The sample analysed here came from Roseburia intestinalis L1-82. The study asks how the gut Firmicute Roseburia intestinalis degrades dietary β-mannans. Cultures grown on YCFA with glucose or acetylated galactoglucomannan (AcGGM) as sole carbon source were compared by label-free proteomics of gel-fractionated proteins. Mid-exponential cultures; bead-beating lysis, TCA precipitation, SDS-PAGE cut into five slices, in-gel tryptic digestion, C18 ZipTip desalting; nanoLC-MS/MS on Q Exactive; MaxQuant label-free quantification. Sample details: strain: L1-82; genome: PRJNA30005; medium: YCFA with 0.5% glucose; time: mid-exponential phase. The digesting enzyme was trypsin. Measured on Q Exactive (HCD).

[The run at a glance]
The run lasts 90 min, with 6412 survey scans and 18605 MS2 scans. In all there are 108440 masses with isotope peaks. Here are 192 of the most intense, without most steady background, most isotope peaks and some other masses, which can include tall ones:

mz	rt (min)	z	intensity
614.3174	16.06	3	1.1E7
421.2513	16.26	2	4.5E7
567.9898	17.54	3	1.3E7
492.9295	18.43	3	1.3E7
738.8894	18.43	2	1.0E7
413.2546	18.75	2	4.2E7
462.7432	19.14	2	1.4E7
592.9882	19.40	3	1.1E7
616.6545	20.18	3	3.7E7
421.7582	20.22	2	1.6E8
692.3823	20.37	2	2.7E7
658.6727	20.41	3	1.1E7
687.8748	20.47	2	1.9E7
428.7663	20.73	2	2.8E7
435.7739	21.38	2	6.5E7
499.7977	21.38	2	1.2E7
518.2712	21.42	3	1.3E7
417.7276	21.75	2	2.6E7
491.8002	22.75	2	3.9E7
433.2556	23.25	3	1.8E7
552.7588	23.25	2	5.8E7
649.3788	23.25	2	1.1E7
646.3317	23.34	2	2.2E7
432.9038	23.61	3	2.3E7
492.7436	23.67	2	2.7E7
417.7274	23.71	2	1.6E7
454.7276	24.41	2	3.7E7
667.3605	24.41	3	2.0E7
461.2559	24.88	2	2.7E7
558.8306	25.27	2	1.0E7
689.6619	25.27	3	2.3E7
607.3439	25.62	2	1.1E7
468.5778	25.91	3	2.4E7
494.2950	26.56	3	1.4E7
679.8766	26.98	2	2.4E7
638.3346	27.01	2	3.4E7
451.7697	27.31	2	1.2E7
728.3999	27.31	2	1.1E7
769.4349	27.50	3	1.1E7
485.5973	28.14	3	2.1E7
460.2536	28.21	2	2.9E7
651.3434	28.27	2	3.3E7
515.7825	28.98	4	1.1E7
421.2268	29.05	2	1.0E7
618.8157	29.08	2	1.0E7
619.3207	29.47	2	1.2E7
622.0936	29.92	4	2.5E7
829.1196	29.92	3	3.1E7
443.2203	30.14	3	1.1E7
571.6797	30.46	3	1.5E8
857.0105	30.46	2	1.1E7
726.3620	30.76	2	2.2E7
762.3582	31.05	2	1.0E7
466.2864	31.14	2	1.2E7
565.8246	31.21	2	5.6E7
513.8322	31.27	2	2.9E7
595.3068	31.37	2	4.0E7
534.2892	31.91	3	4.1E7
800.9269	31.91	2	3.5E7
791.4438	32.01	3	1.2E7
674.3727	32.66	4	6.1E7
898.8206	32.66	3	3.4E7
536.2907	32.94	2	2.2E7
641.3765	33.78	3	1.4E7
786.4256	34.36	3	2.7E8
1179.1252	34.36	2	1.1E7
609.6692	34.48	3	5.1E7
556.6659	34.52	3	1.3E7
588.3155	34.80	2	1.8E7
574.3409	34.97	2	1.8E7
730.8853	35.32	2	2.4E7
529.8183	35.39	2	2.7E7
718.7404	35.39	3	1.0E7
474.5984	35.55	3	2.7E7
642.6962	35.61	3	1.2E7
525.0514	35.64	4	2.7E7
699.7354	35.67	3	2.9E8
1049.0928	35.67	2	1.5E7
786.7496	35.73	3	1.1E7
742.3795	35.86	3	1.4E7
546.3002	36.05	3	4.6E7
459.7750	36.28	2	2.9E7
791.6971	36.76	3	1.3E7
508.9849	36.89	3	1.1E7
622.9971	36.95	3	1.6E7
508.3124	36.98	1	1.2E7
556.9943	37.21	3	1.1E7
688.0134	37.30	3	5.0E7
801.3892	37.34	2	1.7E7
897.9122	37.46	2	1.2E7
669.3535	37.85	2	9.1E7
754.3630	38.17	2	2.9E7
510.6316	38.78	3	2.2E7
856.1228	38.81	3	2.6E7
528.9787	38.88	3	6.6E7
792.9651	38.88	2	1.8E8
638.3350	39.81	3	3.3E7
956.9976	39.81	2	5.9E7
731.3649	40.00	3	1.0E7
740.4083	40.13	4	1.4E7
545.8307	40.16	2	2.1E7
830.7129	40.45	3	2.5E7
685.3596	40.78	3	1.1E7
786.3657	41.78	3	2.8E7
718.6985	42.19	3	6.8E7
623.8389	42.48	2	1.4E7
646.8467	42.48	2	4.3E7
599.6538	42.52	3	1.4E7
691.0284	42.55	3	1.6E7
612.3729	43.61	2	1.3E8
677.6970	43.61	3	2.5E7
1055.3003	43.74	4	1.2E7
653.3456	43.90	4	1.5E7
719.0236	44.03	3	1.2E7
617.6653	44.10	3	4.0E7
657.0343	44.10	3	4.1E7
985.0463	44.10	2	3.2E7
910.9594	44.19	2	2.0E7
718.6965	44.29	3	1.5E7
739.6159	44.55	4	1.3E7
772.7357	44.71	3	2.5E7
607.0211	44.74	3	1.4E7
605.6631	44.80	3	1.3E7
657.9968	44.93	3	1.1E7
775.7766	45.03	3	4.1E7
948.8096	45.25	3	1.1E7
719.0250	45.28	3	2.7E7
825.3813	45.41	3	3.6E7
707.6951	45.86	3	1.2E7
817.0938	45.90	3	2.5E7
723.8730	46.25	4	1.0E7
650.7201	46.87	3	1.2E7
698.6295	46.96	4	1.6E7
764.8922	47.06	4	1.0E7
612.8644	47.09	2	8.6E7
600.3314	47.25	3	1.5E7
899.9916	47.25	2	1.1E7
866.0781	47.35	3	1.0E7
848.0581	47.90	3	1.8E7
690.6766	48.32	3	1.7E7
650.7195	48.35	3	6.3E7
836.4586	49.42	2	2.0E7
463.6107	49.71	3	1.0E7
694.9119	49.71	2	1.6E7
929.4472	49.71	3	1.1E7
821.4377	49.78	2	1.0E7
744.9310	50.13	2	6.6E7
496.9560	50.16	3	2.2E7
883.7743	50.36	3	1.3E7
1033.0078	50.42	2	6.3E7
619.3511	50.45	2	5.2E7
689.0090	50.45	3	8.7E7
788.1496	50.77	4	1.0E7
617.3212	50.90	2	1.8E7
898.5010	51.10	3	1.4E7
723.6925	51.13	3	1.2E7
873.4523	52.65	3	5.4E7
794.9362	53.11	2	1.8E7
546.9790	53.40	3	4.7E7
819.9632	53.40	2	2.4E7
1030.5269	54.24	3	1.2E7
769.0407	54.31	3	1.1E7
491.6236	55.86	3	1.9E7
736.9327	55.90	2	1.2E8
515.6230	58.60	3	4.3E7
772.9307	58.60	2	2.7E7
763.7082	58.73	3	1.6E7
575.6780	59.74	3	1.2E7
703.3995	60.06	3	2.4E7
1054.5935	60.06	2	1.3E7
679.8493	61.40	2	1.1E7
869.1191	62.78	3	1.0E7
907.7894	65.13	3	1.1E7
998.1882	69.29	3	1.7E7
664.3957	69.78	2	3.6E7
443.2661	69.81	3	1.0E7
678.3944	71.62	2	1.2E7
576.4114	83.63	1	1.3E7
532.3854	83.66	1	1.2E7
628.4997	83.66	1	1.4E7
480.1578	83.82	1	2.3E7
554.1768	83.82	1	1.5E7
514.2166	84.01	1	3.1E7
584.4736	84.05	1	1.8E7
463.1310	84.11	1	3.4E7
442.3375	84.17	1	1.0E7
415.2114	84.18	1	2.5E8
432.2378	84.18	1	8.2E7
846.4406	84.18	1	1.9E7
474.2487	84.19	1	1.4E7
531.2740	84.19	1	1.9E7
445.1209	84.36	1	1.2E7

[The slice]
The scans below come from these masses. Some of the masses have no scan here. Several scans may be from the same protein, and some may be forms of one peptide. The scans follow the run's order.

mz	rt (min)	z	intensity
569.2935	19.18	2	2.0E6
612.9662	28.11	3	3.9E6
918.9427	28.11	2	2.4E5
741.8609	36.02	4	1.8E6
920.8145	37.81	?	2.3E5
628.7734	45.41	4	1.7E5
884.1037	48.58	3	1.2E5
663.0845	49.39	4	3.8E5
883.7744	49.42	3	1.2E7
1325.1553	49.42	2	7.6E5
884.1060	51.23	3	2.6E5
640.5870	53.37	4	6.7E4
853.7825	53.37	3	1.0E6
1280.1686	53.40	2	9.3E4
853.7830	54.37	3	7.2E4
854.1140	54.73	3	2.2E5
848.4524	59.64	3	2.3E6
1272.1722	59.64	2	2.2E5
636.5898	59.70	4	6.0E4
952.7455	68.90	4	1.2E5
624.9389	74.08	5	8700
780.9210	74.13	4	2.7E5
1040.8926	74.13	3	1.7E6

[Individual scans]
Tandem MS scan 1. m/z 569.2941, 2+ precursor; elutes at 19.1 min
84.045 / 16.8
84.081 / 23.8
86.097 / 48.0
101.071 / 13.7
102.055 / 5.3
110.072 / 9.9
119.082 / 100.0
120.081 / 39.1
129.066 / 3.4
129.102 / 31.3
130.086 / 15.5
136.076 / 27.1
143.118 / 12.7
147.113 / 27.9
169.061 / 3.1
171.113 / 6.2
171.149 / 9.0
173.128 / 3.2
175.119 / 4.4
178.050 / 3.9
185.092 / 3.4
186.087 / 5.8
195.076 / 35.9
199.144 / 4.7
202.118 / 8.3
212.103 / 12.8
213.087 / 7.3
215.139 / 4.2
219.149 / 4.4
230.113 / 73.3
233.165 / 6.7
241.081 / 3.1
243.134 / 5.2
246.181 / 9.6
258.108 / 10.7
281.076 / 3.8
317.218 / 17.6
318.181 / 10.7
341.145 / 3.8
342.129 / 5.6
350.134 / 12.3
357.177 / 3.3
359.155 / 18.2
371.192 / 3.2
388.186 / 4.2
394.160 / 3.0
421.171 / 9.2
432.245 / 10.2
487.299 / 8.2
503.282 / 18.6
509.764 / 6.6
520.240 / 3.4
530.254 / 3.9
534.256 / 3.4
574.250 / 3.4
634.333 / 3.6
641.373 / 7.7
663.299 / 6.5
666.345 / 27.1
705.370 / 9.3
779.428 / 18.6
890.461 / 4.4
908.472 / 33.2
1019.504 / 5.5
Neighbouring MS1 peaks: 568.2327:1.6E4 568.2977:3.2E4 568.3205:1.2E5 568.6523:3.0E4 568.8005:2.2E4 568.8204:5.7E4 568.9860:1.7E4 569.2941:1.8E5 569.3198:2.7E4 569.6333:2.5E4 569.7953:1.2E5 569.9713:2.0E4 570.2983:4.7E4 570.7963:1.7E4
Top candidate: TQELYADAVK 99%
Protein: Phosphoglycerate kinase (pgk, C7GDN2)
Labelled peaks:
  84.045 Imm-E-H2O
  84.081 Imm-K-NH3
  86.097 Imm-L/I
  101.071 Imm-Q
  102.055 Imm-E
  129.102 y1-H2O
  130.086 y1-NH3
  136.076 Imm-Y
  143.118 internal-AV-CO
  147.113 y1
  171.113 internal-AV
  202.118 a2
  212.103 b2-H2O
  213.087 b2-NH3
  215.139 internal-EL-CO
  230.113 b2
  243.134 internal-EL
  246.181 y2
  258.108 internal-QE
  317.218 y3
  341.145 b3-H2O
  342.129 b3-NH3
  350.134 internal-YAD
  357.177 internal-ADAV
  359.155 b3
  371.192 internal-QEL
  421.171 internal-YADA
  432.245 y4
  503.282 y5
  509.764 y9-H2O++
  534.256 internal-QELY
  666.345 y6
  779.428 y7
  890.461 y8-H2O
  908.472 y8
  1019.504 y9-NH3

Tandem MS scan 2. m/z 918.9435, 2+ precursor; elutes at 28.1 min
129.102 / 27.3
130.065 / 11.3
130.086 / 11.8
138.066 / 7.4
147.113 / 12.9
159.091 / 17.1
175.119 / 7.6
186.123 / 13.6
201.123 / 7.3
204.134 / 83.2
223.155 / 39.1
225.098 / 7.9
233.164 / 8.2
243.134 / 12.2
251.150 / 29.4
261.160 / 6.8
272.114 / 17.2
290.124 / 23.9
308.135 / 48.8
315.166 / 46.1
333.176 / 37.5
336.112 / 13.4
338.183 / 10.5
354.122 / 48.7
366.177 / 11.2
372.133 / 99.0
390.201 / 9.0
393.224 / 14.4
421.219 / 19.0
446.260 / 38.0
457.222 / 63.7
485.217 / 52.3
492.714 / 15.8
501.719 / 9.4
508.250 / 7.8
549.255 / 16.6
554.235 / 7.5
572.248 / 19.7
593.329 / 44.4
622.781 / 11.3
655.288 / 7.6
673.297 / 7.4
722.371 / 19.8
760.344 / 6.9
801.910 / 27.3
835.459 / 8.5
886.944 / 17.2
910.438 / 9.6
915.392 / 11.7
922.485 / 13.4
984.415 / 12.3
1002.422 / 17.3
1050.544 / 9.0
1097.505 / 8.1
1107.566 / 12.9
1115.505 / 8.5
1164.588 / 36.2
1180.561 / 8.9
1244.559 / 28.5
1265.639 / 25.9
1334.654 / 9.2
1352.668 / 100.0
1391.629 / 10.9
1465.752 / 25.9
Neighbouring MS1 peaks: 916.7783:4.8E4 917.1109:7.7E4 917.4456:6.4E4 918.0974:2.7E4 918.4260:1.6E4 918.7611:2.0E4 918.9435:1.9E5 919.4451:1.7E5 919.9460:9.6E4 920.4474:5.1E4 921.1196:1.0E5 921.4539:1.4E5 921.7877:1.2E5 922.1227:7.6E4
Top candidate: M(+15.99)SHISTGGGASLEFLEGK 98%
Protein: Phosphoglycerate kinase (pgk, C7GDN2)
Labelled peaks:
  129.102 y1-H2O
  130.086 y1-NH3
  147.113 y1
  186.123 y2-H2O
  201.123 internal-IS
  204.134 y2
  223.155 internal-HI-CO
  225.098 internal-SH
  233.164 internal-FL-CO
  243.134 internal-LE
  251.150 internal-HI
  261.160 internal-FL
  308.135 b3-CH4SO
  315.166 y3-H2O
  333.176 y3
  338.183 internal-SHI
  354.122 b3-H2O
  372.133 b3
  390.201 internal-LEF
  421.219 b4-CH4SO
  446.260 y4
  457.222 a4
  485.217 b4
  492.714 b11-H2O++
  501.719 b11++
  508.250 b5-CH4SO
  549.255 b12-H2O++
  554.235 b5-H2O
  572.248 b5
  593.329 y5
  622.781 b13++
  655.288 b6-H2O
  673.297 b6
  722.371 y6
  801.910 y16++
  835.459 y7
  886.944 precursor-CH4SO++
  915.392 b10
  922.485 y8
  984.415 b11-H2O
  1002.422 b11
  1050.544 y10
  1097.505 b12-H2O
  1107.566 y11
  1115.505 b12
  1164.588 y12
  1180.561 b13-CH4SO
  1244.559 b13
  1265.639 y13
  1334.654 y14-H2O
  1352.668 y14
  1391.629 b14
  1465.752 y15

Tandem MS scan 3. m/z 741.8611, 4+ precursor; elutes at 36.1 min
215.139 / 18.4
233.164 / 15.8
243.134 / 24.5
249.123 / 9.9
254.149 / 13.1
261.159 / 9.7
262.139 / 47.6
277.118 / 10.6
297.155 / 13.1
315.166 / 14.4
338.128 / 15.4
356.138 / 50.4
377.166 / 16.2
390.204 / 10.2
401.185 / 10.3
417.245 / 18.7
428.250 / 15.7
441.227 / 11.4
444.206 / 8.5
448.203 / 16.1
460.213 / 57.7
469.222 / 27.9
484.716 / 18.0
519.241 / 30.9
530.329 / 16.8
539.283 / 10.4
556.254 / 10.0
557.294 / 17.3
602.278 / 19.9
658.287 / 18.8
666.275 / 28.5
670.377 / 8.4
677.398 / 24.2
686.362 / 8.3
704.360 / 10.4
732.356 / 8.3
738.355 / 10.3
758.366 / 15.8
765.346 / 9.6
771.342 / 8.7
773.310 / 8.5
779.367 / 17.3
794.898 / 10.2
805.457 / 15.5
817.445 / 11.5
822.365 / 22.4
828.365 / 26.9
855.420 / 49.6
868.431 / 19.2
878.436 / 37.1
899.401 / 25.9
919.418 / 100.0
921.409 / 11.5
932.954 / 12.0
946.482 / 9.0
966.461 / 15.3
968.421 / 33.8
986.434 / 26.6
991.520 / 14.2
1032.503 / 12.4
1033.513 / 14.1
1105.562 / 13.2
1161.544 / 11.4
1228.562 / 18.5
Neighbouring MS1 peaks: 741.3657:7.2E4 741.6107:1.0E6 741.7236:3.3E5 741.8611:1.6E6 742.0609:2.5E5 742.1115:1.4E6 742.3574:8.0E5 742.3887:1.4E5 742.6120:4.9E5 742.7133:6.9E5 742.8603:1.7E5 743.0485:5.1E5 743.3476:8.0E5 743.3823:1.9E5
Top candidate: MSHISTGGGASLEFLEGKELPGVM(+15.99)AADDK via the M+1 peak 99%
Protein: Phosphoglycerate kinase (pgk, C7GDN2)
Labelled peaks:
  215.139 internal-LE-CO
  233.164 internal-FL-CO
  243.134 internal-LE
  249.123 internal-EF-CO
  254.149 internal-PGV
  261.159 internal-FL
  262.139 y2
  277.118 internal-EF
  297.155 internal-EGK-H2O
  315.166 internal-EGK
  338.128 b3-H2O
  356.138 b3
  377.166 y3
  390.204 internal-LEF
  401.185 internal-PGVM(+15.99)
  428.250 internal-LEGK
  441.227 a4
  444.206 internal-EGKE
  448.203 y4
  460.213 y9++
  469.222 b4
  484.716 b11-H2O++
  519.241 y5
  556.254 b5
  602.278 y6-CH4SO
  666.275 y6
  738.355 y14++
  758.366 y8-CH4SO
  765.346 y7
  771.342 b8
  794.898 y15++
  822.365 y8
  828.365 b9
  855.420 y9-CH4SO
  868.431 y16++
  899.401 b10
  919.418 y9
  932.954 y17++
  966.461 b19++
  968.421 b11-H2O
  986.434 b11
  1032.503 y10
  1033.513 y10 M+1
  1161.544 y11
  1228.562 b13

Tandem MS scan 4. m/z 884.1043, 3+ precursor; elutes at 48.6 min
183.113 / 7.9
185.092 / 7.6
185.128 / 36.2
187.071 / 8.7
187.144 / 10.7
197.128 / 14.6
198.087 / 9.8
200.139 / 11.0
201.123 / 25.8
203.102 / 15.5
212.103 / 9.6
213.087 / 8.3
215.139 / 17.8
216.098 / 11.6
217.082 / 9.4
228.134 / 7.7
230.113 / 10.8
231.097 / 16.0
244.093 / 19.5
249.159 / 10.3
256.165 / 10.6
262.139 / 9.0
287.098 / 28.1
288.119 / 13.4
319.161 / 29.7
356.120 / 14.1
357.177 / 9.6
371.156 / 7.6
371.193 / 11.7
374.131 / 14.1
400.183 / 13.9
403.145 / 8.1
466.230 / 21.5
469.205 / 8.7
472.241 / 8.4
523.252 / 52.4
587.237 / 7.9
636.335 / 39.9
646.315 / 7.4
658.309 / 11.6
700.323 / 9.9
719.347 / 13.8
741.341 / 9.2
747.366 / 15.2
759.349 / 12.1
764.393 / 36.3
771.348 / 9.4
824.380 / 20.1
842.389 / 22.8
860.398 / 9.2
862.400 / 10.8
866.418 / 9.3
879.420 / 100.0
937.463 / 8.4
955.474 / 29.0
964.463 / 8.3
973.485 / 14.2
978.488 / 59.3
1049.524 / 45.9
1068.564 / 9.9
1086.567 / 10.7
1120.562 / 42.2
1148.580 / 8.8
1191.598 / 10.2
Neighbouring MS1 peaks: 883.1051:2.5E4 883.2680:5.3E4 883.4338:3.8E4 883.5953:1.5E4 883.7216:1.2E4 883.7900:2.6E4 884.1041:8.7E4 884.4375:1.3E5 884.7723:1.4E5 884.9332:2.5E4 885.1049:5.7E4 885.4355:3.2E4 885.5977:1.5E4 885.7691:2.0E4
Top candidate: ALADTDATTIIGGGDSAAAVN(+0.98)QLGFGDK 95%
Protein: Phosphoglycerate kinase (pgk, C7GDN2)
Labelled peaks:
  185.092 internal-TT-H2O
  185.128 b2
  187.071 internal-AD
  187.144 internal-TI-CO
  197.128 internal-TI-H2O
  203.102 internal-TT
  212.103 internal-SAA-H2O
  215.139 internal-TI
  216.098 internal-N(+0.98)Q-CO
  217.082 internal-DT
  228.134 internal-IGG
  230.113 internal-SAA
  244.093 internal-N(+0.98)Q
  256.165 b3
  262.139 y2
  287.098 internal-GGGD
  288.119 internal-ADT
  319.161 y3
  357.177 internal-N(+0.98)QL
  371.193 b4
  403.145 internal-ADTD
  466.230 y4
  472.241 b5
  523.252 y5
  636.335 y6
  658.309 b7
  741.341 b8-H2O
  747.366 y7-NH3
  759.349 b8
  764.393 y7
  842.389 b9-H2O
  860.398 b9
  862.400 y8-NH3
  879.420 y8
  937.463 y20-H2O++
  955.474 b10-H2O
  973.485 b10
  978.488 y9
  1049.524 y10
  1068.564 b11-H2O
  1086.567 b11
  1120.562 y11
  1191.598 y12

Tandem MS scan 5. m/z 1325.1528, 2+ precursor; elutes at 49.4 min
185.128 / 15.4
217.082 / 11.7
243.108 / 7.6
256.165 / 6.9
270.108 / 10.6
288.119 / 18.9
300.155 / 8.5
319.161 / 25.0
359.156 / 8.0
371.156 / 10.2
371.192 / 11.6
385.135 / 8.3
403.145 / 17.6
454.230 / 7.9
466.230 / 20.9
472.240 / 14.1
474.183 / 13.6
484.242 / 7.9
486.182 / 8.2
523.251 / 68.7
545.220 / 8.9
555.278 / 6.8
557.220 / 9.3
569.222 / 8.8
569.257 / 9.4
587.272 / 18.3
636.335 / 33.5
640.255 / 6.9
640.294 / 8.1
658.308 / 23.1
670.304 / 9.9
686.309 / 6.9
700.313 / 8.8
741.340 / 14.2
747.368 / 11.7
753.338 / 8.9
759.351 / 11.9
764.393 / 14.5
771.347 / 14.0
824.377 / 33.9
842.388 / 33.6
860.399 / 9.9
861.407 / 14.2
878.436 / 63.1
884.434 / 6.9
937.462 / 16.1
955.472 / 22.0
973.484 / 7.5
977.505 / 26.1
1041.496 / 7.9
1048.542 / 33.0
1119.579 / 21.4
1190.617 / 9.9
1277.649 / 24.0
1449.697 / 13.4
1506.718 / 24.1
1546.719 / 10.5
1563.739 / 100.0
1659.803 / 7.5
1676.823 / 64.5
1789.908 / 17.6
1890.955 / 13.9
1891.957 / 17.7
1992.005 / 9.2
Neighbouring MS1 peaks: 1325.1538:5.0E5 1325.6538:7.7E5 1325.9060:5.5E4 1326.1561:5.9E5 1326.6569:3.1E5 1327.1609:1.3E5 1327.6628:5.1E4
Against scan 4, this peptide measures about 1.00 Da lighter. The peaks in common include that scan's b8, b9, b10, y3, y4, y5, y6 and y7. Moved by the same mass: that scan's y8 to 878.436, y9 to 977.505, y10 to 1048.542, y11 to 1119.579, y12 to 1190.617.
Top candidate: ALADTDATTIIGGGDSAAAVNQLGFGDK 99%
Protein: Phosphoglycerate kinase (pgk, C7GDN2)
Labelled peaks:
  185.128 b2
  217.082 internal-DT
  243.108 internal-NQ
  256.165 b3
  270.108 internal-ADT-H2O
  288.119 internal-ADT
  300.155 internal-LAD
  319.161 y3
  371.192 b4
  403.145 internal-ADTD
  454.230 b5-H2O
  466.230 y4
  472.240 b5
  523.251 y5
  569.257 b6-H2O
  587.272 b6
  636.335 y6
  640.294 b7-H2O
  658.308 b7
  741.340 b8-H2O
  747.368 y7-NH3
  759.351 b8
  764.393 y7
  842.388 b9-H2O
  860.399 b9
  861.407 y8-NH3
  878.436 y8
  937.462 y20-NH3++
  955.472 b10-H2O
  973.484 b10
  977.505 y9
  1048.542 y10
  1119.579 y11
  1190.617 y12
  1277.649 y13
  1449.697 y15
  1506.718 y16
  1546.719 y17-NH3
  1563.739 y17
  1659.803 y18-NH3
  1676.823 y18
  1789.908 y19
  1890.955 y20
  1891.957 y20 M+1
  1992.005 y21

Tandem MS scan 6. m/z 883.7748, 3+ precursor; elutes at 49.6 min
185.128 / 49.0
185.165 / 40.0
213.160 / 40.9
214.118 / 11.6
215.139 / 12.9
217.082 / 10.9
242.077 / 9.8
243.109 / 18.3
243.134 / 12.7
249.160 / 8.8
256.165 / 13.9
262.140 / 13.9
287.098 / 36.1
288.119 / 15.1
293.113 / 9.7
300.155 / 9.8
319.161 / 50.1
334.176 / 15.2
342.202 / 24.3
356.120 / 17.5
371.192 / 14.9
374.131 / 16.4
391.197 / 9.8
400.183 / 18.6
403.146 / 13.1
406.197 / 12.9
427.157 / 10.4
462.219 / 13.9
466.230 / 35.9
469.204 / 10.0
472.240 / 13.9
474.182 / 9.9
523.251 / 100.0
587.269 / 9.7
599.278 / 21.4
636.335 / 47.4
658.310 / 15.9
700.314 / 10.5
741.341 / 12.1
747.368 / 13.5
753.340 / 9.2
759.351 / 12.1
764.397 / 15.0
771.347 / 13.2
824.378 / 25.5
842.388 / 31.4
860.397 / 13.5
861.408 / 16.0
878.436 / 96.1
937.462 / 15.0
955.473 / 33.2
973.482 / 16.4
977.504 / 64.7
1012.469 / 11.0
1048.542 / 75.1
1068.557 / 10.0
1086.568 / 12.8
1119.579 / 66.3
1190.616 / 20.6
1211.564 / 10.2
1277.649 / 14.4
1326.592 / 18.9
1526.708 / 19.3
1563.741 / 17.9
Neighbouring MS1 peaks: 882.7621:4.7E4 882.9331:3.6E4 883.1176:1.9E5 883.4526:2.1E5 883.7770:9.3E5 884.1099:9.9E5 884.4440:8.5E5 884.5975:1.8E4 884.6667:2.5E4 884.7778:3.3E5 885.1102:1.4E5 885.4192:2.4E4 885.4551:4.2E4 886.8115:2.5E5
Same neutral mass as scan 5, in a different charge state and at about the same time. Recurring here: that scan's y7, y8, y9, y10, y11, y12, y13 and y17.
Top candidate: ALADTDATTIIGGGDSAAAVNQLGFGDK 99%
Protein: Phosphoglycerate kinase (pgk, C7GDN2)
Labelled peaks:
  185.128 b2
  214.118 internal-VN
  215.139 internal-TI
  217.082 internal-DT
  243.109 internal-NQ
  256.165 b3
  262.140 y2
  287.098 internal-GGGD
  288.119 internal-ADT
  300.155 internal-LAD
  319.161 y3
  371.192 b4
  403.146 internal-ADTD
  466.230 y4
  472.240 b5
  523.251 y5
  587.269 b6
  636.335 y6
  658.310 b7
  741.341 b8-H2O
  747.368 y7-NH3
  759.351 b8
  764.397 y7
  842.388 b9-H2O
  860.397 b9
  861.408 y8-NH3
  878.436 y8
  937.462 y20-NH3++
  955.473 b10-H2O
  973.482 b10
  977.504 y9
  1048.542 y10
  1068.557 b11-H2O
  1086.568 b11
  1119.579 y11
  1190.616 y12
  1277.649 y13
  1563.741 y17
Probably co-isolated: VLEYLGYLGITVDAQANEVHGEEK (3+, m/z 883.12): b2 213.160, b3 342.202, y4 462.219, y5 599.278, y9 1012.469, y11 1211.564, y12 1326.592, y14 1526.708

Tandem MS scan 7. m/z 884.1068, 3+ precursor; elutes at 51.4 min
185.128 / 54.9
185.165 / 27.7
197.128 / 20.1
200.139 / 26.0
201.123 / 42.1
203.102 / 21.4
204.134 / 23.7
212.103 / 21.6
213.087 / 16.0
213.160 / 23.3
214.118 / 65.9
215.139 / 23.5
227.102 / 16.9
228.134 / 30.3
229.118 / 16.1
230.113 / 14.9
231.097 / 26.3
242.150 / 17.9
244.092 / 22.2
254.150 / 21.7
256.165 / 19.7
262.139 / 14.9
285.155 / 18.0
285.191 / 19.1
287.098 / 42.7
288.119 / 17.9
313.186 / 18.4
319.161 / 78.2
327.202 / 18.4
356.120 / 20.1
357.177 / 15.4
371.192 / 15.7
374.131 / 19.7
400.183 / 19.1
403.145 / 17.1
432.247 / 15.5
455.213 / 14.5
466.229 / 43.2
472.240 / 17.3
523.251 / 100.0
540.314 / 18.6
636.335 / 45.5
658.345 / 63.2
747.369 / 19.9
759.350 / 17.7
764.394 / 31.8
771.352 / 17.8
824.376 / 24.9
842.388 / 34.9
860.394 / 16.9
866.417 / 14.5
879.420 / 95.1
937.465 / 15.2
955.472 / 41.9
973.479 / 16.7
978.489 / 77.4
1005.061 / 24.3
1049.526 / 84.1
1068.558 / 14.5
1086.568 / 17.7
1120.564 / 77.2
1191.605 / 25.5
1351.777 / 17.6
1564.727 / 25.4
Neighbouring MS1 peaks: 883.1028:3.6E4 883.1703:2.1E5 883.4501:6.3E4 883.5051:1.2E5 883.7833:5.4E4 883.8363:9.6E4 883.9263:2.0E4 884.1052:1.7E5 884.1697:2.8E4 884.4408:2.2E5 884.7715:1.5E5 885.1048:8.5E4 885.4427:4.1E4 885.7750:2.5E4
Same precursor as scan 4, but 3 min later. Recurring here: that scan's y5, y6, y7, y8, y9, y10, y11 and y12.
Top candidate: ALADTDATTIIGGGDSAAAVN(+0.98)QLGFGDK 98%
Protein: Phosphoglycerate kinase (pgk, C7GDN2)
Labelled peaks:
  185.128 b2
  197.128 internal-TI-H2O
  203.102 internal-TT
  212.103 internal-SAA-H2O
  214.118 internal-AAA
  215.139 internal-TI
  228.134 internal-IGG
  230.113 internal-SAA
  242.150 internal-QL
  244.092 internal-N(+0.98)Q
  256.165 b3
  262.139 y2
  285.155 internal-IGGG
  287.098 internal-GGGD
  288.119 internal-ADT
  313.186 internal-AAAV
  319.161 y3
  357.177 internal-N(+0.98)QL
  371.192 b4
  403.145 internal-ADTD
  466.229 y4
  472.240 b5
  523.251 y5
  636.335 y6
  747.369 y7-NH3
  759.350 b8
  764.394 y7
  842.388 b9-H2O
  860.394 b9
  879.420 y8
  937.465 y20-H2O++
  955.472 b10-H2O
  973.479 b10
  978.489 y9
  1049.526 y10
  1068.558 b11-H2O
  1086.568 b11
  1120.564 y11
  1191.605 y12
  1564.727 y17

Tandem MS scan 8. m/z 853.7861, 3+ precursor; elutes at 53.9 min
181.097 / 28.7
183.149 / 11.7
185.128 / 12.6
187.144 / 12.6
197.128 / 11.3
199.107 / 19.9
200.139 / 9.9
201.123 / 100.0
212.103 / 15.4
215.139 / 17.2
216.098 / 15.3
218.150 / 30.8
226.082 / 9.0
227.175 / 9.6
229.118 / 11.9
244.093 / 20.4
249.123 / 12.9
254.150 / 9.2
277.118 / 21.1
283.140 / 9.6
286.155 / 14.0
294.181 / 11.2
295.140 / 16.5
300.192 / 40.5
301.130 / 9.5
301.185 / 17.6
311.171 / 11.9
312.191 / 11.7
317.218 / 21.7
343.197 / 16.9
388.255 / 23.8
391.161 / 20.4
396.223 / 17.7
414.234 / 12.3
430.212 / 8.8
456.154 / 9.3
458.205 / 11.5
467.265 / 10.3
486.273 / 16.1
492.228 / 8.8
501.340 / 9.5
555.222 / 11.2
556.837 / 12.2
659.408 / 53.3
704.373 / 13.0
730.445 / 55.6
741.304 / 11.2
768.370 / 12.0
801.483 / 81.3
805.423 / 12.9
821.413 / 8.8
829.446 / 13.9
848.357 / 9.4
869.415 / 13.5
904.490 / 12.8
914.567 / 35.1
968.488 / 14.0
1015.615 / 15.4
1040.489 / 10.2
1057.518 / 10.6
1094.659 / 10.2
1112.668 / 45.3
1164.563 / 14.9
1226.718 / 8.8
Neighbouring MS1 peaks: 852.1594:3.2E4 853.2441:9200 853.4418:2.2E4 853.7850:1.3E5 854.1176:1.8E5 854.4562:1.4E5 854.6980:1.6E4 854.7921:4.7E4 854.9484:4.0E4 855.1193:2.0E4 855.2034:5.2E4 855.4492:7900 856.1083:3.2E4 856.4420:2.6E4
Top candidate: TVVWNGPM(+15.99)GVFENPTLAAGTIAVAK 99%
Protein: Phosphoglycerate kinase (pgk, C7GDN2)
Labelled peaks:
  181.097 internal-PT-H2O
  185.128 internal-LA
  187.144 internal-TL-CO
  197.128 internal-TL-H2O
  199.107 internal-PT
  200.139 y2-H2O
  201.123 b2
  212.103 internal-NP
  215.139 internal-TL
  216.098 internal-EN-CO
  218.150 y2
  226.082 internal-EN-H2O
  244.093 internal-EN
  249.123 internal-FE-CO
  277.118 internal-FE
  286.155 internal-VW
  294.181 internal-PTL-H2O
  300.192 b3
  301.130 internal-WN
  312.191 internal-PTL
  317.218 y3
  343.197 internal-AGTI
  388.255 y4
  391.161 internal-FEN
  486.273 b4
  501.340 y5
  556.837 y12++
  659.408 y7
  730.445 y8
  801.483 y9
  914.567 y10
  1015.615 y11
  1040.489 b10-NH3
  1057.518 b10
  1094.659 y12-H2O
  1112.668 y12
  1226.718 y13

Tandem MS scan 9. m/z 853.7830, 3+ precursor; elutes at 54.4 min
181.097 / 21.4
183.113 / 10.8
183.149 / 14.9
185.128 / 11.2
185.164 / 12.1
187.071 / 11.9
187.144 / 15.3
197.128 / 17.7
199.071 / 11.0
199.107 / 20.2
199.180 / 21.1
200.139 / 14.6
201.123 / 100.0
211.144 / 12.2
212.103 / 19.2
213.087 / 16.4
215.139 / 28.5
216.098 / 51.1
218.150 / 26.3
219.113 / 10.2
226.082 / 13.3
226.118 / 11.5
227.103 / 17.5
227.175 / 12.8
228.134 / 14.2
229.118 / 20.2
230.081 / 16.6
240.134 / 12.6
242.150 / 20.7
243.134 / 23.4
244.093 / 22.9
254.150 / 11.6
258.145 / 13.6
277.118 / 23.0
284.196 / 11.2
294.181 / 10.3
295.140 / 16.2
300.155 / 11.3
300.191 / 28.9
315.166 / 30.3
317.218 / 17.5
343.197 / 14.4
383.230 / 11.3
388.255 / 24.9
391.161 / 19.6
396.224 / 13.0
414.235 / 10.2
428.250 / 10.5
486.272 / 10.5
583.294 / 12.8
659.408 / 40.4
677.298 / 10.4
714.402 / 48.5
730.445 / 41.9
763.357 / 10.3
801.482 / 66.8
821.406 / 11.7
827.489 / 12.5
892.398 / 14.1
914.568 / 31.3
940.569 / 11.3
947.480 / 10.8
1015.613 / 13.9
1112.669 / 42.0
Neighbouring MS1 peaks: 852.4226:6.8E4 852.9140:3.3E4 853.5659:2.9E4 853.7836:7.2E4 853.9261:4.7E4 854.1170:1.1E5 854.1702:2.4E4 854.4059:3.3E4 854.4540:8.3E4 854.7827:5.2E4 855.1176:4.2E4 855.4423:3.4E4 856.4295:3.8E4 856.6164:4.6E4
The same precursor as scan 8. Shared peaks include scan 8's y3, y4, y7, y8, y9, y10, y11 and y12.
Top candidate: TVVWNGPM(+15.99)GVFENPTLAAGTIAVAK 99%
Protein: Phosphoglycerate kinase (pgk, C7GDN2)
Labelled peaks:
  183.113 b2-H2O
  200.139 y2-H2O
  201.123 b2
  218.150 y2
  242.150 internal-AVA
  284.196 internal-IAV
  300.191 b3
  317.218 y3
  343.197 internal-AGTI
  383.230 internal-PTLA
  388.255 y4
  391.161 internal-FEN
  486.272 b4
  659.408 y7
  677.298 internal-PM(+15.99)GVFE
  730.445 y8
  801.482 y9
  914.568 y10
  1015.613 y11
  1112.669 y12

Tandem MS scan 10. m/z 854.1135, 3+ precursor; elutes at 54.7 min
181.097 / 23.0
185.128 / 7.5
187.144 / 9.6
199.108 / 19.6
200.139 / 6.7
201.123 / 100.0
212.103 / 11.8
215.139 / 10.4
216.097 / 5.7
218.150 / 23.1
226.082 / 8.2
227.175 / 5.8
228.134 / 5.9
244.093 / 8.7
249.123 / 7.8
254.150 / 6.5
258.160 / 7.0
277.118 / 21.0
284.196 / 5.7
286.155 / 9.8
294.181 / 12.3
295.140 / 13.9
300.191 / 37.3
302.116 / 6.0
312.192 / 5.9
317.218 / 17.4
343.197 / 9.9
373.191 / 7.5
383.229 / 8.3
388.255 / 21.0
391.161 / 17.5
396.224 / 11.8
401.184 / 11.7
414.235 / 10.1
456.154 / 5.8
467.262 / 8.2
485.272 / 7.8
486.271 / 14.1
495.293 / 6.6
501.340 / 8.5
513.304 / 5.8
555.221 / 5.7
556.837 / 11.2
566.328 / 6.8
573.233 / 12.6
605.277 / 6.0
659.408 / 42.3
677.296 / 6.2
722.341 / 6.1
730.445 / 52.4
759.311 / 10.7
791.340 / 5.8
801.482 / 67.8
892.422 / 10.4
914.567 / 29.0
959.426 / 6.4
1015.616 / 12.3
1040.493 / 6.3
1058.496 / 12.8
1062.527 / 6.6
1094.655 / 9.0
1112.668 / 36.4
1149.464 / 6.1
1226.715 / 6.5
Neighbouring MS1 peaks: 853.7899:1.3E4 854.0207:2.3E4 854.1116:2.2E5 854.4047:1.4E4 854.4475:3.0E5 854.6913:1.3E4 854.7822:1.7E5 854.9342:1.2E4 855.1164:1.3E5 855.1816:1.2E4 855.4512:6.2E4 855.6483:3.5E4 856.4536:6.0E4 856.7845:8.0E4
Compared with scan 8, this peptide measures about 0.98 Da heavier. The peaks in common include that scan's y7, y8, y9, y10, y11, y12, y12++ and y13. Moved by the same mass: scan 8's b10 to 1058.496.
Top candidate: TVVWN(+0.98)GPM(+15.99)GVFENPTLAAGTIAVAK 90%
Protein: Phosphoglycerate kinase (pgk, C7GDN2)
Labelled peaks:
  181.097 internal-PT-H2O
  185.128 internal-LA
  187.144 internal-TL-CO
  199.108 internal-PT
  200.139 y2-H2O
  201.123 b2
  212.103 internal-NP
  215.139 internal-TL
  216.097 internal-EN-CO
  218.150 y2
  226.082 internal-EN-H2O
  244.093 internal-EN
  249.123 internal-FE-CO
  258.160 internal-VW-CO
  277.118 internal-FE
  284.196 internal-IAV
  286.155 internal-VW
  294.181 internal-PTL-H2O
  300.191 b3
  302.116 internal-WN(+0.98)
  312.192 internal-PTL
  317.218 y3
  343.197 internal-AGTI
  383.229 internal-PTLA
  388.255 y4
  391.161 internal-FEN
  401.184 internal-VWN(+0.98)
  486.271 b4
  501.340 y5
  556.837 y12++
  659.408 y7
  677.296 internal-PM(+15.99)GVFE
  730.445 y8
  801.482 y9
  914.567 y10
  959.426 b9
  1015.616 y11
  1040.493 b10-H2O
  1058.496 b10
  1094.655 y12-H2O
  1112.668 y12
  1226.715 y13

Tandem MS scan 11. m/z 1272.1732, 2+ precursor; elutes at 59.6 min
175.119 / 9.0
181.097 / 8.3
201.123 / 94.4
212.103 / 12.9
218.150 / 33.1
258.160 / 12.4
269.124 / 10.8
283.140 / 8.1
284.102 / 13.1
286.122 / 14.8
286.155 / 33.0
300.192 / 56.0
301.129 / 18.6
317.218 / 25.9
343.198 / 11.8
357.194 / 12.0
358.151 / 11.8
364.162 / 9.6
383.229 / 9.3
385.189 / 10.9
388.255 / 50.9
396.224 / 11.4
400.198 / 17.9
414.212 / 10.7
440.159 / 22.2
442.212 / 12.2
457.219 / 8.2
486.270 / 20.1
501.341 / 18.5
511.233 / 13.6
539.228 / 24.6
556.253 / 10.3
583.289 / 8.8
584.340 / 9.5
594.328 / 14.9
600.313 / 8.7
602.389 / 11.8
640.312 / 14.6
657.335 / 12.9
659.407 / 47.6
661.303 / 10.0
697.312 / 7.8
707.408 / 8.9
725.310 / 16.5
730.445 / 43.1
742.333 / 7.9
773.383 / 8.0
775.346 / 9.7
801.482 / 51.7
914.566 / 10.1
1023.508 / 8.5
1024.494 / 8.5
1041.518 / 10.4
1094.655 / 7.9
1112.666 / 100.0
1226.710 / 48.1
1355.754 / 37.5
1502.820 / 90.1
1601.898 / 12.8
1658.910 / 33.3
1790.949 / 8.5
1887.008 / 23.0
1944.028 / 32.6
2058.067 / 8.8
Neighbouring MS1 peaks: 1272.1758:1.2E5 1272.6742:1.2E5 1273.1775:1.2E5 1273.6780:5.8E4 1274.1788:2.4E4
Relative to scan 9, this peptide measures about 16.00 Da lighter. The peaks in common include scan 9's y2, y3, y4, y7, y8, y9, y10 and y12.
Top candidate: TVVWNGPMGVFENPTLAAGTIAVAK 99%
Protein: Phosphoglycerate kinase (pgk, C7GDN2)
Labelled peaks:
  201.123 b2
  212.103 internal-NP
  218.150 y2
  258.160 internal-VW-CO
  269.124 internal-NGP
  286.122 internal-GPM
  286.155 internal-VW
  300.192 b3
  301.129 internal-WN
  317.218 y3
  343.198 internal-AGTI
  358.151 internal-WNG
  383.229 internal-PTLA
  385.189 internal-PMGV
  388.255 y4
  400.198 internal-VWN
  457.219 internal-VWNG
  486.270 b4
  501.341 y5
  583.289 b5-NH3
  600.313 b5
  602.389 y6
  640.312 b6-NH3
  657.335 b6
  659.407 y7
  661.303 internal-PMGVFE
  730.445 y8
  801.482 y9
  914.566 y10
  1023.508 b10-H2O
  1024.494 b10-NH3
  1041.518 b10
  1094.655 y12-H2O
  1112.666 y12
  1226.710 y13
  1355.754 y14
  1502.820 y15
  1601.898 y16
  1658.910 y17
  1887.008 y19
  1944.028 y20
  2058.067 y21

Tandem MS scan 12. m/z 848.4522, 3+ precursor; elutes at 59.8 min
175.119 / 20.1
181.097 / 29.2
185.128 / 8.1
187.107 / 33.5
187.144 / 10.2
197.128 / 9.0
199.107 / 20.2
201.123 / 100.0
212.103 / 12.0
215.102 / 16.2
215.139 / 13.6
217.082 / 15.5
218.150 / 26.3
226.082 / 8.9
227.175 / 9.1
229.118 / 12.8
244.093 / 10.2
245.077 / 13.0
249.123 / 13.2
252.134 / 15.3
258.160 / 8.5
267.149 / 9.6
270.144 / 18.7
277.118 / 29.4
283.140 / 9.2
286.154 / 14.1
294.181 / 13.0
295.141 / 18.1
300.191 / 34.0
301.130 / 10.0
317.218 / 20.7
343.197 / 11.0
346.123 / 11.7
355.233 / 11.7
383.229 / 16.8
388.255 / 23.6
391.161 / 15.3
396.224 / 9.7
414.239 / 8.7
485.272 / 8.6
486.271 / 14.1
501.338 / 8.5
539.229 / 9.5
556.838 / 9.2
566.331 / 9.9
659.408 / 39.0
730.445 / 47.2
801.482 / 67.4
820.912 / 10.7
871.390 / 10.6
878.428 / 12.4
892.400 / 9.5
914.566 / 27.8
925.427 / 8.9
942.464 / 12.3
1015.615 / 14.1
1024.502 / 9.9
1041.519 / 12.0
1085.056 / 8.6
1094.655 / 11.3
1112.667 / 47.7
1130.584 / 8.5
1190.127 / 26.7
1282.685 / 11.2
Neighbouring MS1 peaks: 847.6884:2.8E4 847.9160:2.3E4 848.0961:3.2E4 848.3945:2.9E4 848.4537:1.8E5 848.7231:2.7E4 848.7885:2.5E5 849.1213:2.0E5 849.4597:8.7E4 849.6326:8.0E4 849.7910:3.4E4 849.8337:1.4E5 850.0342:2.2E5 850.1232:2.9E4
Same neutral mass as scan 11, in a different charge state and at about the same time. The peaks in common include scan 11's y3, y4, y5, y7, y8, y9, y10 and y12.
Top candidate: TVVWNGPMGVFENPTLAAGTIAVAK 99%
Protein: Phosphoglycerate kinase (pgk, C7GDN2)
Labelled peaks:
  181.097 internal-PT-H2O
  185.128 internal-LA
  187.144 internal-TL-CO
  197.128 internal-TL-H2O
  199.107 internal-PT
  201.123 b2
  212.103 internal-NP
  215.139 internal-TL
  218.150 y2
  226.082 internal-EN-H2O
  244.093 internal-EN
  249.123 internal-FE-CO
  258.160 internal-VW-CO
  277.118 internal-FE
  286.154 internal-VW
  300.191 b3
  301.130 internal-WN
  317.218 y3
  343.197 internal-AGTI
  355.233 internal-IAVA
  383.229 internal-PTLA
  388.255 y4
  391.161 internal-FEN
  486.271 b4
  501.338 y5
  556.838 y12++
  659.408 y7
  730.445 y8
  801.482 y9
  914.566 y10
  925.427 b9-NH3
  1015.615 y11
  1041.519 b10
  1094.655 y12-H2O
  1112.667 y12

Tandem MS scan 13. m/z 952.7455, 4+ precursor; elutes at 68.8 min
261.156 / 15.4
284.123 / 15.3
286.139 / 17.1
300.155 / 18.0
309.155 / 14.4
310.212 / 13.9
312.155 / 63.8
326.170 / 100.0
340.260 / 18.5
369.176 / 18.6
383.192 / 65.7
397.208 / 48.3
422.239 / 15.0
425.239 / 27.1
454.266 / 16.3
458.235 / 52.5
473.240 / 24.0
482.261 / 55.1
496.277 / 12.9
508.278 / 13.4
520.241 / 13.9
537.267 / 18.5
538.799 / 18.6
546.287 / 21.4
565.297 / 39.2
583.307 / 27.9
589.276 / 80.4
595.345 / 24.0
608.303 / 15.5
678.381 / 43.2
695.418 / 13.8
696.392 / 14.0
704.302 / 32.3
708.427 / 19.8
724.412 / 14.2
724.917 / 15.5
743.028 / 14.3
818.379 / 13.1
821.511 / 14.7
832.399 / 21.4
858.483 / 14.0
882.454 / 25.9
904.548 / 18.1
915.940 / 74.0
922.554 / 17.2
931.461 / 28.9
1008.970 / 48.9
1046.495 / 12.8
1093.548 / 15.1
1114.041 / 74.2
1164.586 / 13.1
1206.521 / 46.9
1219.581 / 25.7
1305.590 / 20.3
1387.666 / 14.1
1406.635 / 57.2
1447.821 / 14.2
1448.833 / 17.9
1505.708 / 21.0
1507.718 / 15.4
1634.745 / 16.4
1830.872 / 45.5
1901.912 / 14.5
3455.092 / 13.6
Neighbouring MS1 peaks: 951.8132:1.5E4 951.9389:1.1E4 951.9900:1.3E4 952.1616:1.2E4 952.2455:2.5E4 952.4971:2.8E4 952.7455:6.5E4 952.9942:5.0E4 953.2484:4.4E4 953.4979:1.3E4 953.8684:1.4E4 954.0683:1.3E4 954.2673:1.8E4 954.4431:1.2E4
Top candidate: LLLPVDAVTIADFPNPIDAPVEVTVC(+57.02)DVKDMPADR via the M+2 peak 98%
Protein: Phosphoglycerate kinase (pgk, C7GDN2)
Labelled peaks:
  284.123 internal-DAP
  286.139 y5-H2O++
  300.155 internal-IAD
  309.155 internal-PNP
  310.212 internal-LPV
  312.155 internal-PVD
  326.170 internal-PID
  340.260 b3
  383.192 internal-PVDA
  397.208 internal-PIDA
  422.239 internal-PNPI
  425.239 internal-LPVD
  458.235 y4
  482.261 internal-PVDAV
  537.267 internal-PNPID
  583.307 internal-PVDAVT
  589.276 y5
  608.303 internal-PNPIDA
  704.302 y6
  743.028 y20+++
  821.511 b8
  832.399 y7
  904.548 b9-H2O
  915.940 y16++
  922.554 b9
  931.461 y8
  1008.970 y18++
  1046.495 y9
  1114.041 y20++
  1206.521 y10
  1219.581 y22++
  1305.590 y11
  1406.635 y12
  1447.821 b14-H2O
  1448.833 b14-H2O M+1
  1505.708 y13
  1634.745 y14
  1830.872 y16
  1901.912 y17

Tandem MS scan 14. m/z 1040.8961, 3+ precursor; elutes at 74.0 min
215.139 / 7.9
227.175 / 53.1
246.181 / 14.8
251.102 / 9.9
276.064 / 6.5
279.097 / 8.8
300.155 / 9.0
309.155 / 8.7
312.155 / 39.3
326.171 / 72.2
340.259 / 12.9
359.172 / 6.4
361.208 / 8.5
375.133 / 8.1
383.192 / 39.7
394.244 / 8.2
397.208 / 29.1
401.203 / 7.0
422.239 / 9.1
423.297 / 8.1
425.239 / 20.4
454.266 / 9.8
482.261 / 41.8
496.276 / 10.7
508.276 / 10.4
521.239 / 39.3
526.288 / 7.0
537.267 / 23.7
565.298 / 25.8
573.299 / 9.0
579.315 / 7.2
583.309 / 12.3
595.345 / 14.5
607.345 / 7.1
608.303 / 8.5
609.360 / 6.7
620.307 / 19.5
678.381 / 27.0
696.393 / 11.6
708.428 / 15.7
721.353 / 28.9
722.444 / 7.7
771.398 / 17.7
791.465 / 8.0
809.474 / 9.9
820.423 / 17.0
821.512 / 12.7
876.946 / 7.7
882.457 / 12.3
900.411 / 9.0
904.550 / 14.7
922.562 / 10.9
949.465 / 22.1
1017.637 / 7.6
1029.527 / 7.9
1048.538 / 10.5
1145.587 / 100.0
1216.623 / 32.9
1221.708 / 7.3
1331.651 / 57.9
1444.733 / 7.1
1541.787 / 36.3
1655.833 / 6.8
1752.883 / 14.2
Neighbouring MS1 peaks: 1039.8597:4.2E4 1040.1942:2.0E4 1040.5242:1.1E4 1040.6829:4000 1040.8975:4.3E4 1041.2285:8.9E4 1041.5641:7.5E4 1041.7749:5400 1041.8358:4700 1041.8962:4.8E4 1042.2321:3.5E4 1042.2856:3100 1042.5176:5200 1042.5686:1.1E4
Top candidate: LLLPVDAVTIADFPNPIDAPVEVTVC(+57.02)DVK 99%
Protein: Phosphoglycerate kinase (pgk, C7GDN2)
Labelled peaks:
  215.139 internal-TI
  227.175 b2
  246.181 y2
  276.064 internal-C(+57.02)D
  300.155 internal-IAD
  309.155 internal-PNP
  312.155 internal-PVD
  326.171 internal-PID
  340.259 b3
  359.172 internal-FPN
  361.208 y3
  375.133 internal-VC(+57.02)D
  383.192 internal-PVDA
  397.208 internal-PIDA
  401.203 internal-TIAD
  422.239 internal-PNPI
  423.297 internal-LLPV
  425.239 internal-LPVD
  482.261 internal-PVDAV
  521.239 y4
  526.288 internal-PVEVT
  537.267 internal-PNPID
  573.299 y10++
  583.309 internal-PVDAVT
  608.303 internal-PNPIDA
  620.307 y5
  721.353 y6
  722.444 b7
  771.398 y14++
  820.423 y7
  821.512 b8
  876.946 y16++
  904.550 b9-H2O
  922.562 b9
  949.465 y8
  1017.637 b10-H2O
  1048.538 y9
  1145.587 y10
  1216.623 y11
  1221.708 b12
  1331.651 y12
  1444.733 y13
  1541.787 y14
  1655.833 y15
  1752.883 y16

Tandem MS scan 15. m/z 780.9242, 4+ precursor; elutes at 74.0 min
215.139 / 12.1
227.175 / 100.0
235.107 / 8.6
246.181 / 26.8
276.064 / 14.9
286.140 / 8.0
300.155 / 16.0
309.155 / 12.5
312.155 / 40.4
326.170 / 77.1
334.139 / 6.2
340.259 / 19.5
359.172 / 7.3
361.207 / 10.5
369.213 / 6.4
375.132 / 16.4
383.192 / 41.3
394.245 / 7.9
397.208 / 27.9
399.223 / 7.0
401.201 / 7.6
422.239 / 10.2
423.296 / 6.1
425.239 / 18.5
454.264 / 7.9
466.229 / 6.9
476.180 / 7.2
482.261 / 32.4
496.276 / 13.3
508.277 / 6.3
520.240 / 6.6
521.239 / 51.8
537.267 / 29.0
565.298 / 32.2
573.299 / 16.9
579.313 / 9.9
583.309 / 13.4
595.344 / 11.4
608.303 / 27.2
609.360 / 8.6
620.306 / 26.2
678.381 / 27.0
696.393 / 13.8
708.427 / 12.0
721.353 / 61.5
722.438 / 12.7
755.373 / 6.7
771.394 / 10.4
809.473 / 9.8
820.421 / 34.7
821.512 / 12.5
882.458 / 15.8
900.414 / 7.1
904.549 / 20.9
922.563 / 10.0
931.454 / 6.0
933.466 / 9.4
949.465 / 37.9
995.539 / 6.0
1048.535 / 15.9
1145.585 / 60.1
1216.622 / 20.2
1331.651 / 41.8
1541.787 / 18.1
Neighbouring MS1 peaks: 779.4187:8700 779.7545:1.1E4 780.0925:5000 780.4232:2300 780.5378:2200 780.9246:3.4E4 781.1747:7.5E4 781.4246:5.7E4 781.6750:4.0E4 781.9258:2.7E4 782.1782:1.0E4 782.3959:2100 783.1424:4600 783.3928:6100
The same neutral mass as scan 14, at another charge and at about the same time. Shared peaks include that scan's y8, y9, y10, y10++, y11, y12, y14 and y14++.
Top candidate: LLLPVDAVTIADFPNPIDAPVEVTVC(+57.02)DVK 99%
Protein: Phosphoglycerate kinase (pgk, C7GDN2)
Labelled peaks:
  215.139 internal-TI
  227.175 b2
  246.181 y2
  276.064 internal-C(+57.02)D
  286.140 internal-VDA
  300.155 internal-IAD
  309.155 internal-PNP
  312.155 internal-PVD
  326.170 internal-PID
  334.139 internal-ADF
  340.259 b3
  359.172 internal-FPN
  361.207 y3
  375.132 internal-VC(+57.02)D
  383.192 internal-PVDA
  397.208 internal-PIDA
  401.201 internal-TIAD
  422.239 internal-PNPI
  423.296 internal-LLPV
  425.239 internal-LPVD
  466.229 y8-H2O++
  476.180 internal-TVC(+57.02)D
  482.261 internal-PVDAV
  521.239 y4
  537.267 internal-PNPID
  573.299 y10++
  583.309 internal-PVDAVT
  608.303 internal-PNPIDA
  620.306 y5
  721.353 y6
  722.438 b7
  771.394 y14++
  820.421 y7
  821.512 b8
  904.549 b9-H2O
  922.563 b9
  931.454 y8-H2O
  949.465 y8
  1048.535 y9
  1145.585 y10
  1216.622 y11
  1331.651 y12
  1541.787 y14

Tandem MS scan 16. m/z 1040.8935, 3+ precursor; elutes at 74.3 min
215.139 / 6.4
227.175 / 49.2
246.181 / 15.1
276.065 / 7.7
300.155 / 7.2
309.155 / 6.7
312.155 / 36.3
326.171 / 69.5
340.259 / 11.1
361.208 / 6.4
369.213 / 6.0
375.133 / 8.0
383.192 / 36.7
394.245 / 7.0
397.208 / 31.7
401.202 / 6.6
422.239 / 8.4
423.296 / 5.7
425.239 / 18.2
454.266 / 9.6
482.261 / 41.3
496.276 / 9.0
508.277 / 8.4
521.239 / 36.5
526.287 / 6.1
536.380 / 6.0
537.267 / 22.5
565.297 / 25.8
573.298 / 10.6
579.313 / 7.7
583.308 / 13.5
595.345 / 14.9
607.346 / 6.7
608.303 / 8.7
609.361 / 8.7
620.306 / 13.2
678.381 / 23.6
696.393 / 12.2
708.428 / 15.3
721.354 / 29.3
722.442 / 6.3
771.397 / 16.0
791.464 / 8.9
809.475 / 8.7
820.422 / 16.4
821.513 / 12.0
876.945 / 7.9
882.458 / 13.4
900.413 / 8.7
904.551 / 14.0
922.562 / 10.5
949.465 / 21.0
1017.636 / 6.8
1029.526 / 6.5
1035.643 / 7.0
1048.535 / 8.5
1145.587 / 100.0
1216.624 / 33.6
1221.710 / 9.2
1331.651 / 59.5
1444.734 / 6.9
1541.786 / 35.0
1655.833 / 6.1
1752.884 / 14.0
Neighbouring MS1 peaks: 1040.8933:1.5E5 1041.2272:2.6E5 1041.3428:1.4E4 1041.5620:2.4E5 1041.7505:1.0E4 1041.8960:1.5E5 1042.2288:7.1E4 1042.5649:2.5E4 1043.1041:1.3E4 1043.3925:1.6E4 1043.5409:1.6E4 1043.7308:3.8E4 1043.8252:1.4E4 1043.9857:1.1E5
The same precursor as scan 14 and at about the same time. The peaks in common include that scan's y11, y12, y13, y14, y14++, y15, y16 and y16++.
Top candidate: LLLPVDAVTIADFPNPIDAPVEVTVC(+57.02)DVK 99%
Protein: Phosphoglycerate kinase (pgk, C7GDN2)
Labelled peaks:
  215.139 internal-TI
  227.175 b2
  246.181 y2
  276.065 internal-C(+57.02)D
  300.155 internal-IAD
  309.155 internal-PNP
  312.155 internal-PVD
  326.171 internal-PID
  340.259 b3
  361.208 y3
  375.133 internal-VC(+57.02)D
  383.192 internal-PVDA
  397.208 internal-PIDA
  401.202 internal-TIAD
  422.239 internal-PNPI
  423.296 internal-LLPV
  425.239 internal-LPVD
  482.261 internal-PVDAV
  521.239 y4
  526.287 internal-PVEVT
  536.380 b5
  537.267 internal-PNPID
  573.298 y10++
  583.308 internal-PVDAVT
  608.303 internal-PNPIDA
  620.306 y5
  721.354 y6
  722.442 b7
  771.397 y14++
  820.422 y7
  821.513 b8
  876.945 y16++
  904.551 b9-H2O
  922.562 b9
  949.465 y8
  1017.636 b10-H2O
  1035.643 b10
  1048.535 y9
  1145.587 y10
  1216.624 y11
  1221.710 b12
  1331.651 y12
  1444.734 y13
  1541.786 y14
  1655.833 y15
  1752.884 y16

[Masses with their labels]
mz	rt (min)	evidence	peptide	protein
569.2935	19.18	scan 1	TQELYADAVK	pgk
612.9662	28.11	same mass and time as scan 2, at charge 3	M(+15.99)SHISTGGGASLEFLEGK	pgk
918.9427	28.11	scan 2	M(+15.99)SHISTGGGASLEFLEGK	pgk
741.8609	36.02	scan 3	MSHISTGGGASLEFLEGKELPGVM(+15.99)AADDK via the M+1 peak	pgk
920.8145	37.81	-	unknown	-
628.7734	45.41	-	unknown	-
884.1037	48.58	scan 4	ALADTDATTIIGGGDSAAAVN(+0.98)QLGFGDK	pgk
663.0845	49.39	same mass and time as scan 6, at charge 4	ALADTDATTIIGGGDSAAAVNQLGFGDK	pgk
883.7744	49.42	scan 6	ALADTDATTIIGGGDSAAAVNQLGFGDK	pgk
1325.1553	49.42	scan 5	ALADTDATTIIGGGDSAAAVNQLGFGDK	pgk
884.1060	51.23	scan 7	ALADTDATTIIGGGDSAAAVN(+0.98)QLGFGDK	pgk
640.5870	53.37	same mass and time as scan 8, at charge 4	TVVWNGPM(+15.99)GVFENPTLAAGTIAVAK	pgk
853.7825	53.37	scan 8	TVVWNGPM(+15.99)GVFENPTLAAGTIAVAK	pgk
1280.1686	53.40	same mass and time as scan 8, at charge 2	TVVWNGPM(+15.99)GVFENPTLAAGTIAVAK	pgk
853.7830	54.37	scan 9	TVVWNGPM(+15.99)GVFENPTLAAGTIAVAK	pgk
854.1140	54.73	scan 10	TVVWN(+0.98)GPM(+15.99)GVFENPTLAAGTIAVAK	pgk
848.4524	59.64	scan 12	TVVWNGPMGVFENPTLAAGTIAVAK	pgk
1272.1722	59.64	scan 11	TVVWNGPMGVFENPTLAAGTIAVAK	pgk
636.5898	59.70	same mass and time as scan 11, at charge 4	TVVWNGPMGVFENPTLAAGTIAVAK	pgk
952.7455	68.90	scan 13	LLLPVDAVTIADFPNPIDAPVEVTVC(+57.02)DVKDMPADR via the M+2 peak	pgk
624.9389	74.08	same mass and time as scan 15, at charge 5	LLLPVDAVTIADFPNPIDAPVEVTVC(+57.02)DVK	pgk
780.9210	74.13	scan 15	LLLPVDAVTIADFPNPIDAPVEVTVC(+57.02)DVK	pgk
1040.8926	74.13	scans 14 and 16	LLLPVDAVTIADFPNPIDAPVEVTVC(+57.02)DVK	pgk

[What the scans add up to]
- Scans 1, 2, 3, 4, 5, 6, 7, 8, 9, 10, 11, 12, 13, 14, 15 and 16: 7 peptides of Phosphoglycerate kinase (pgk, C7GDN2). These scans cover residues 270-304, 313-322 and 326-407 of its 407 residues.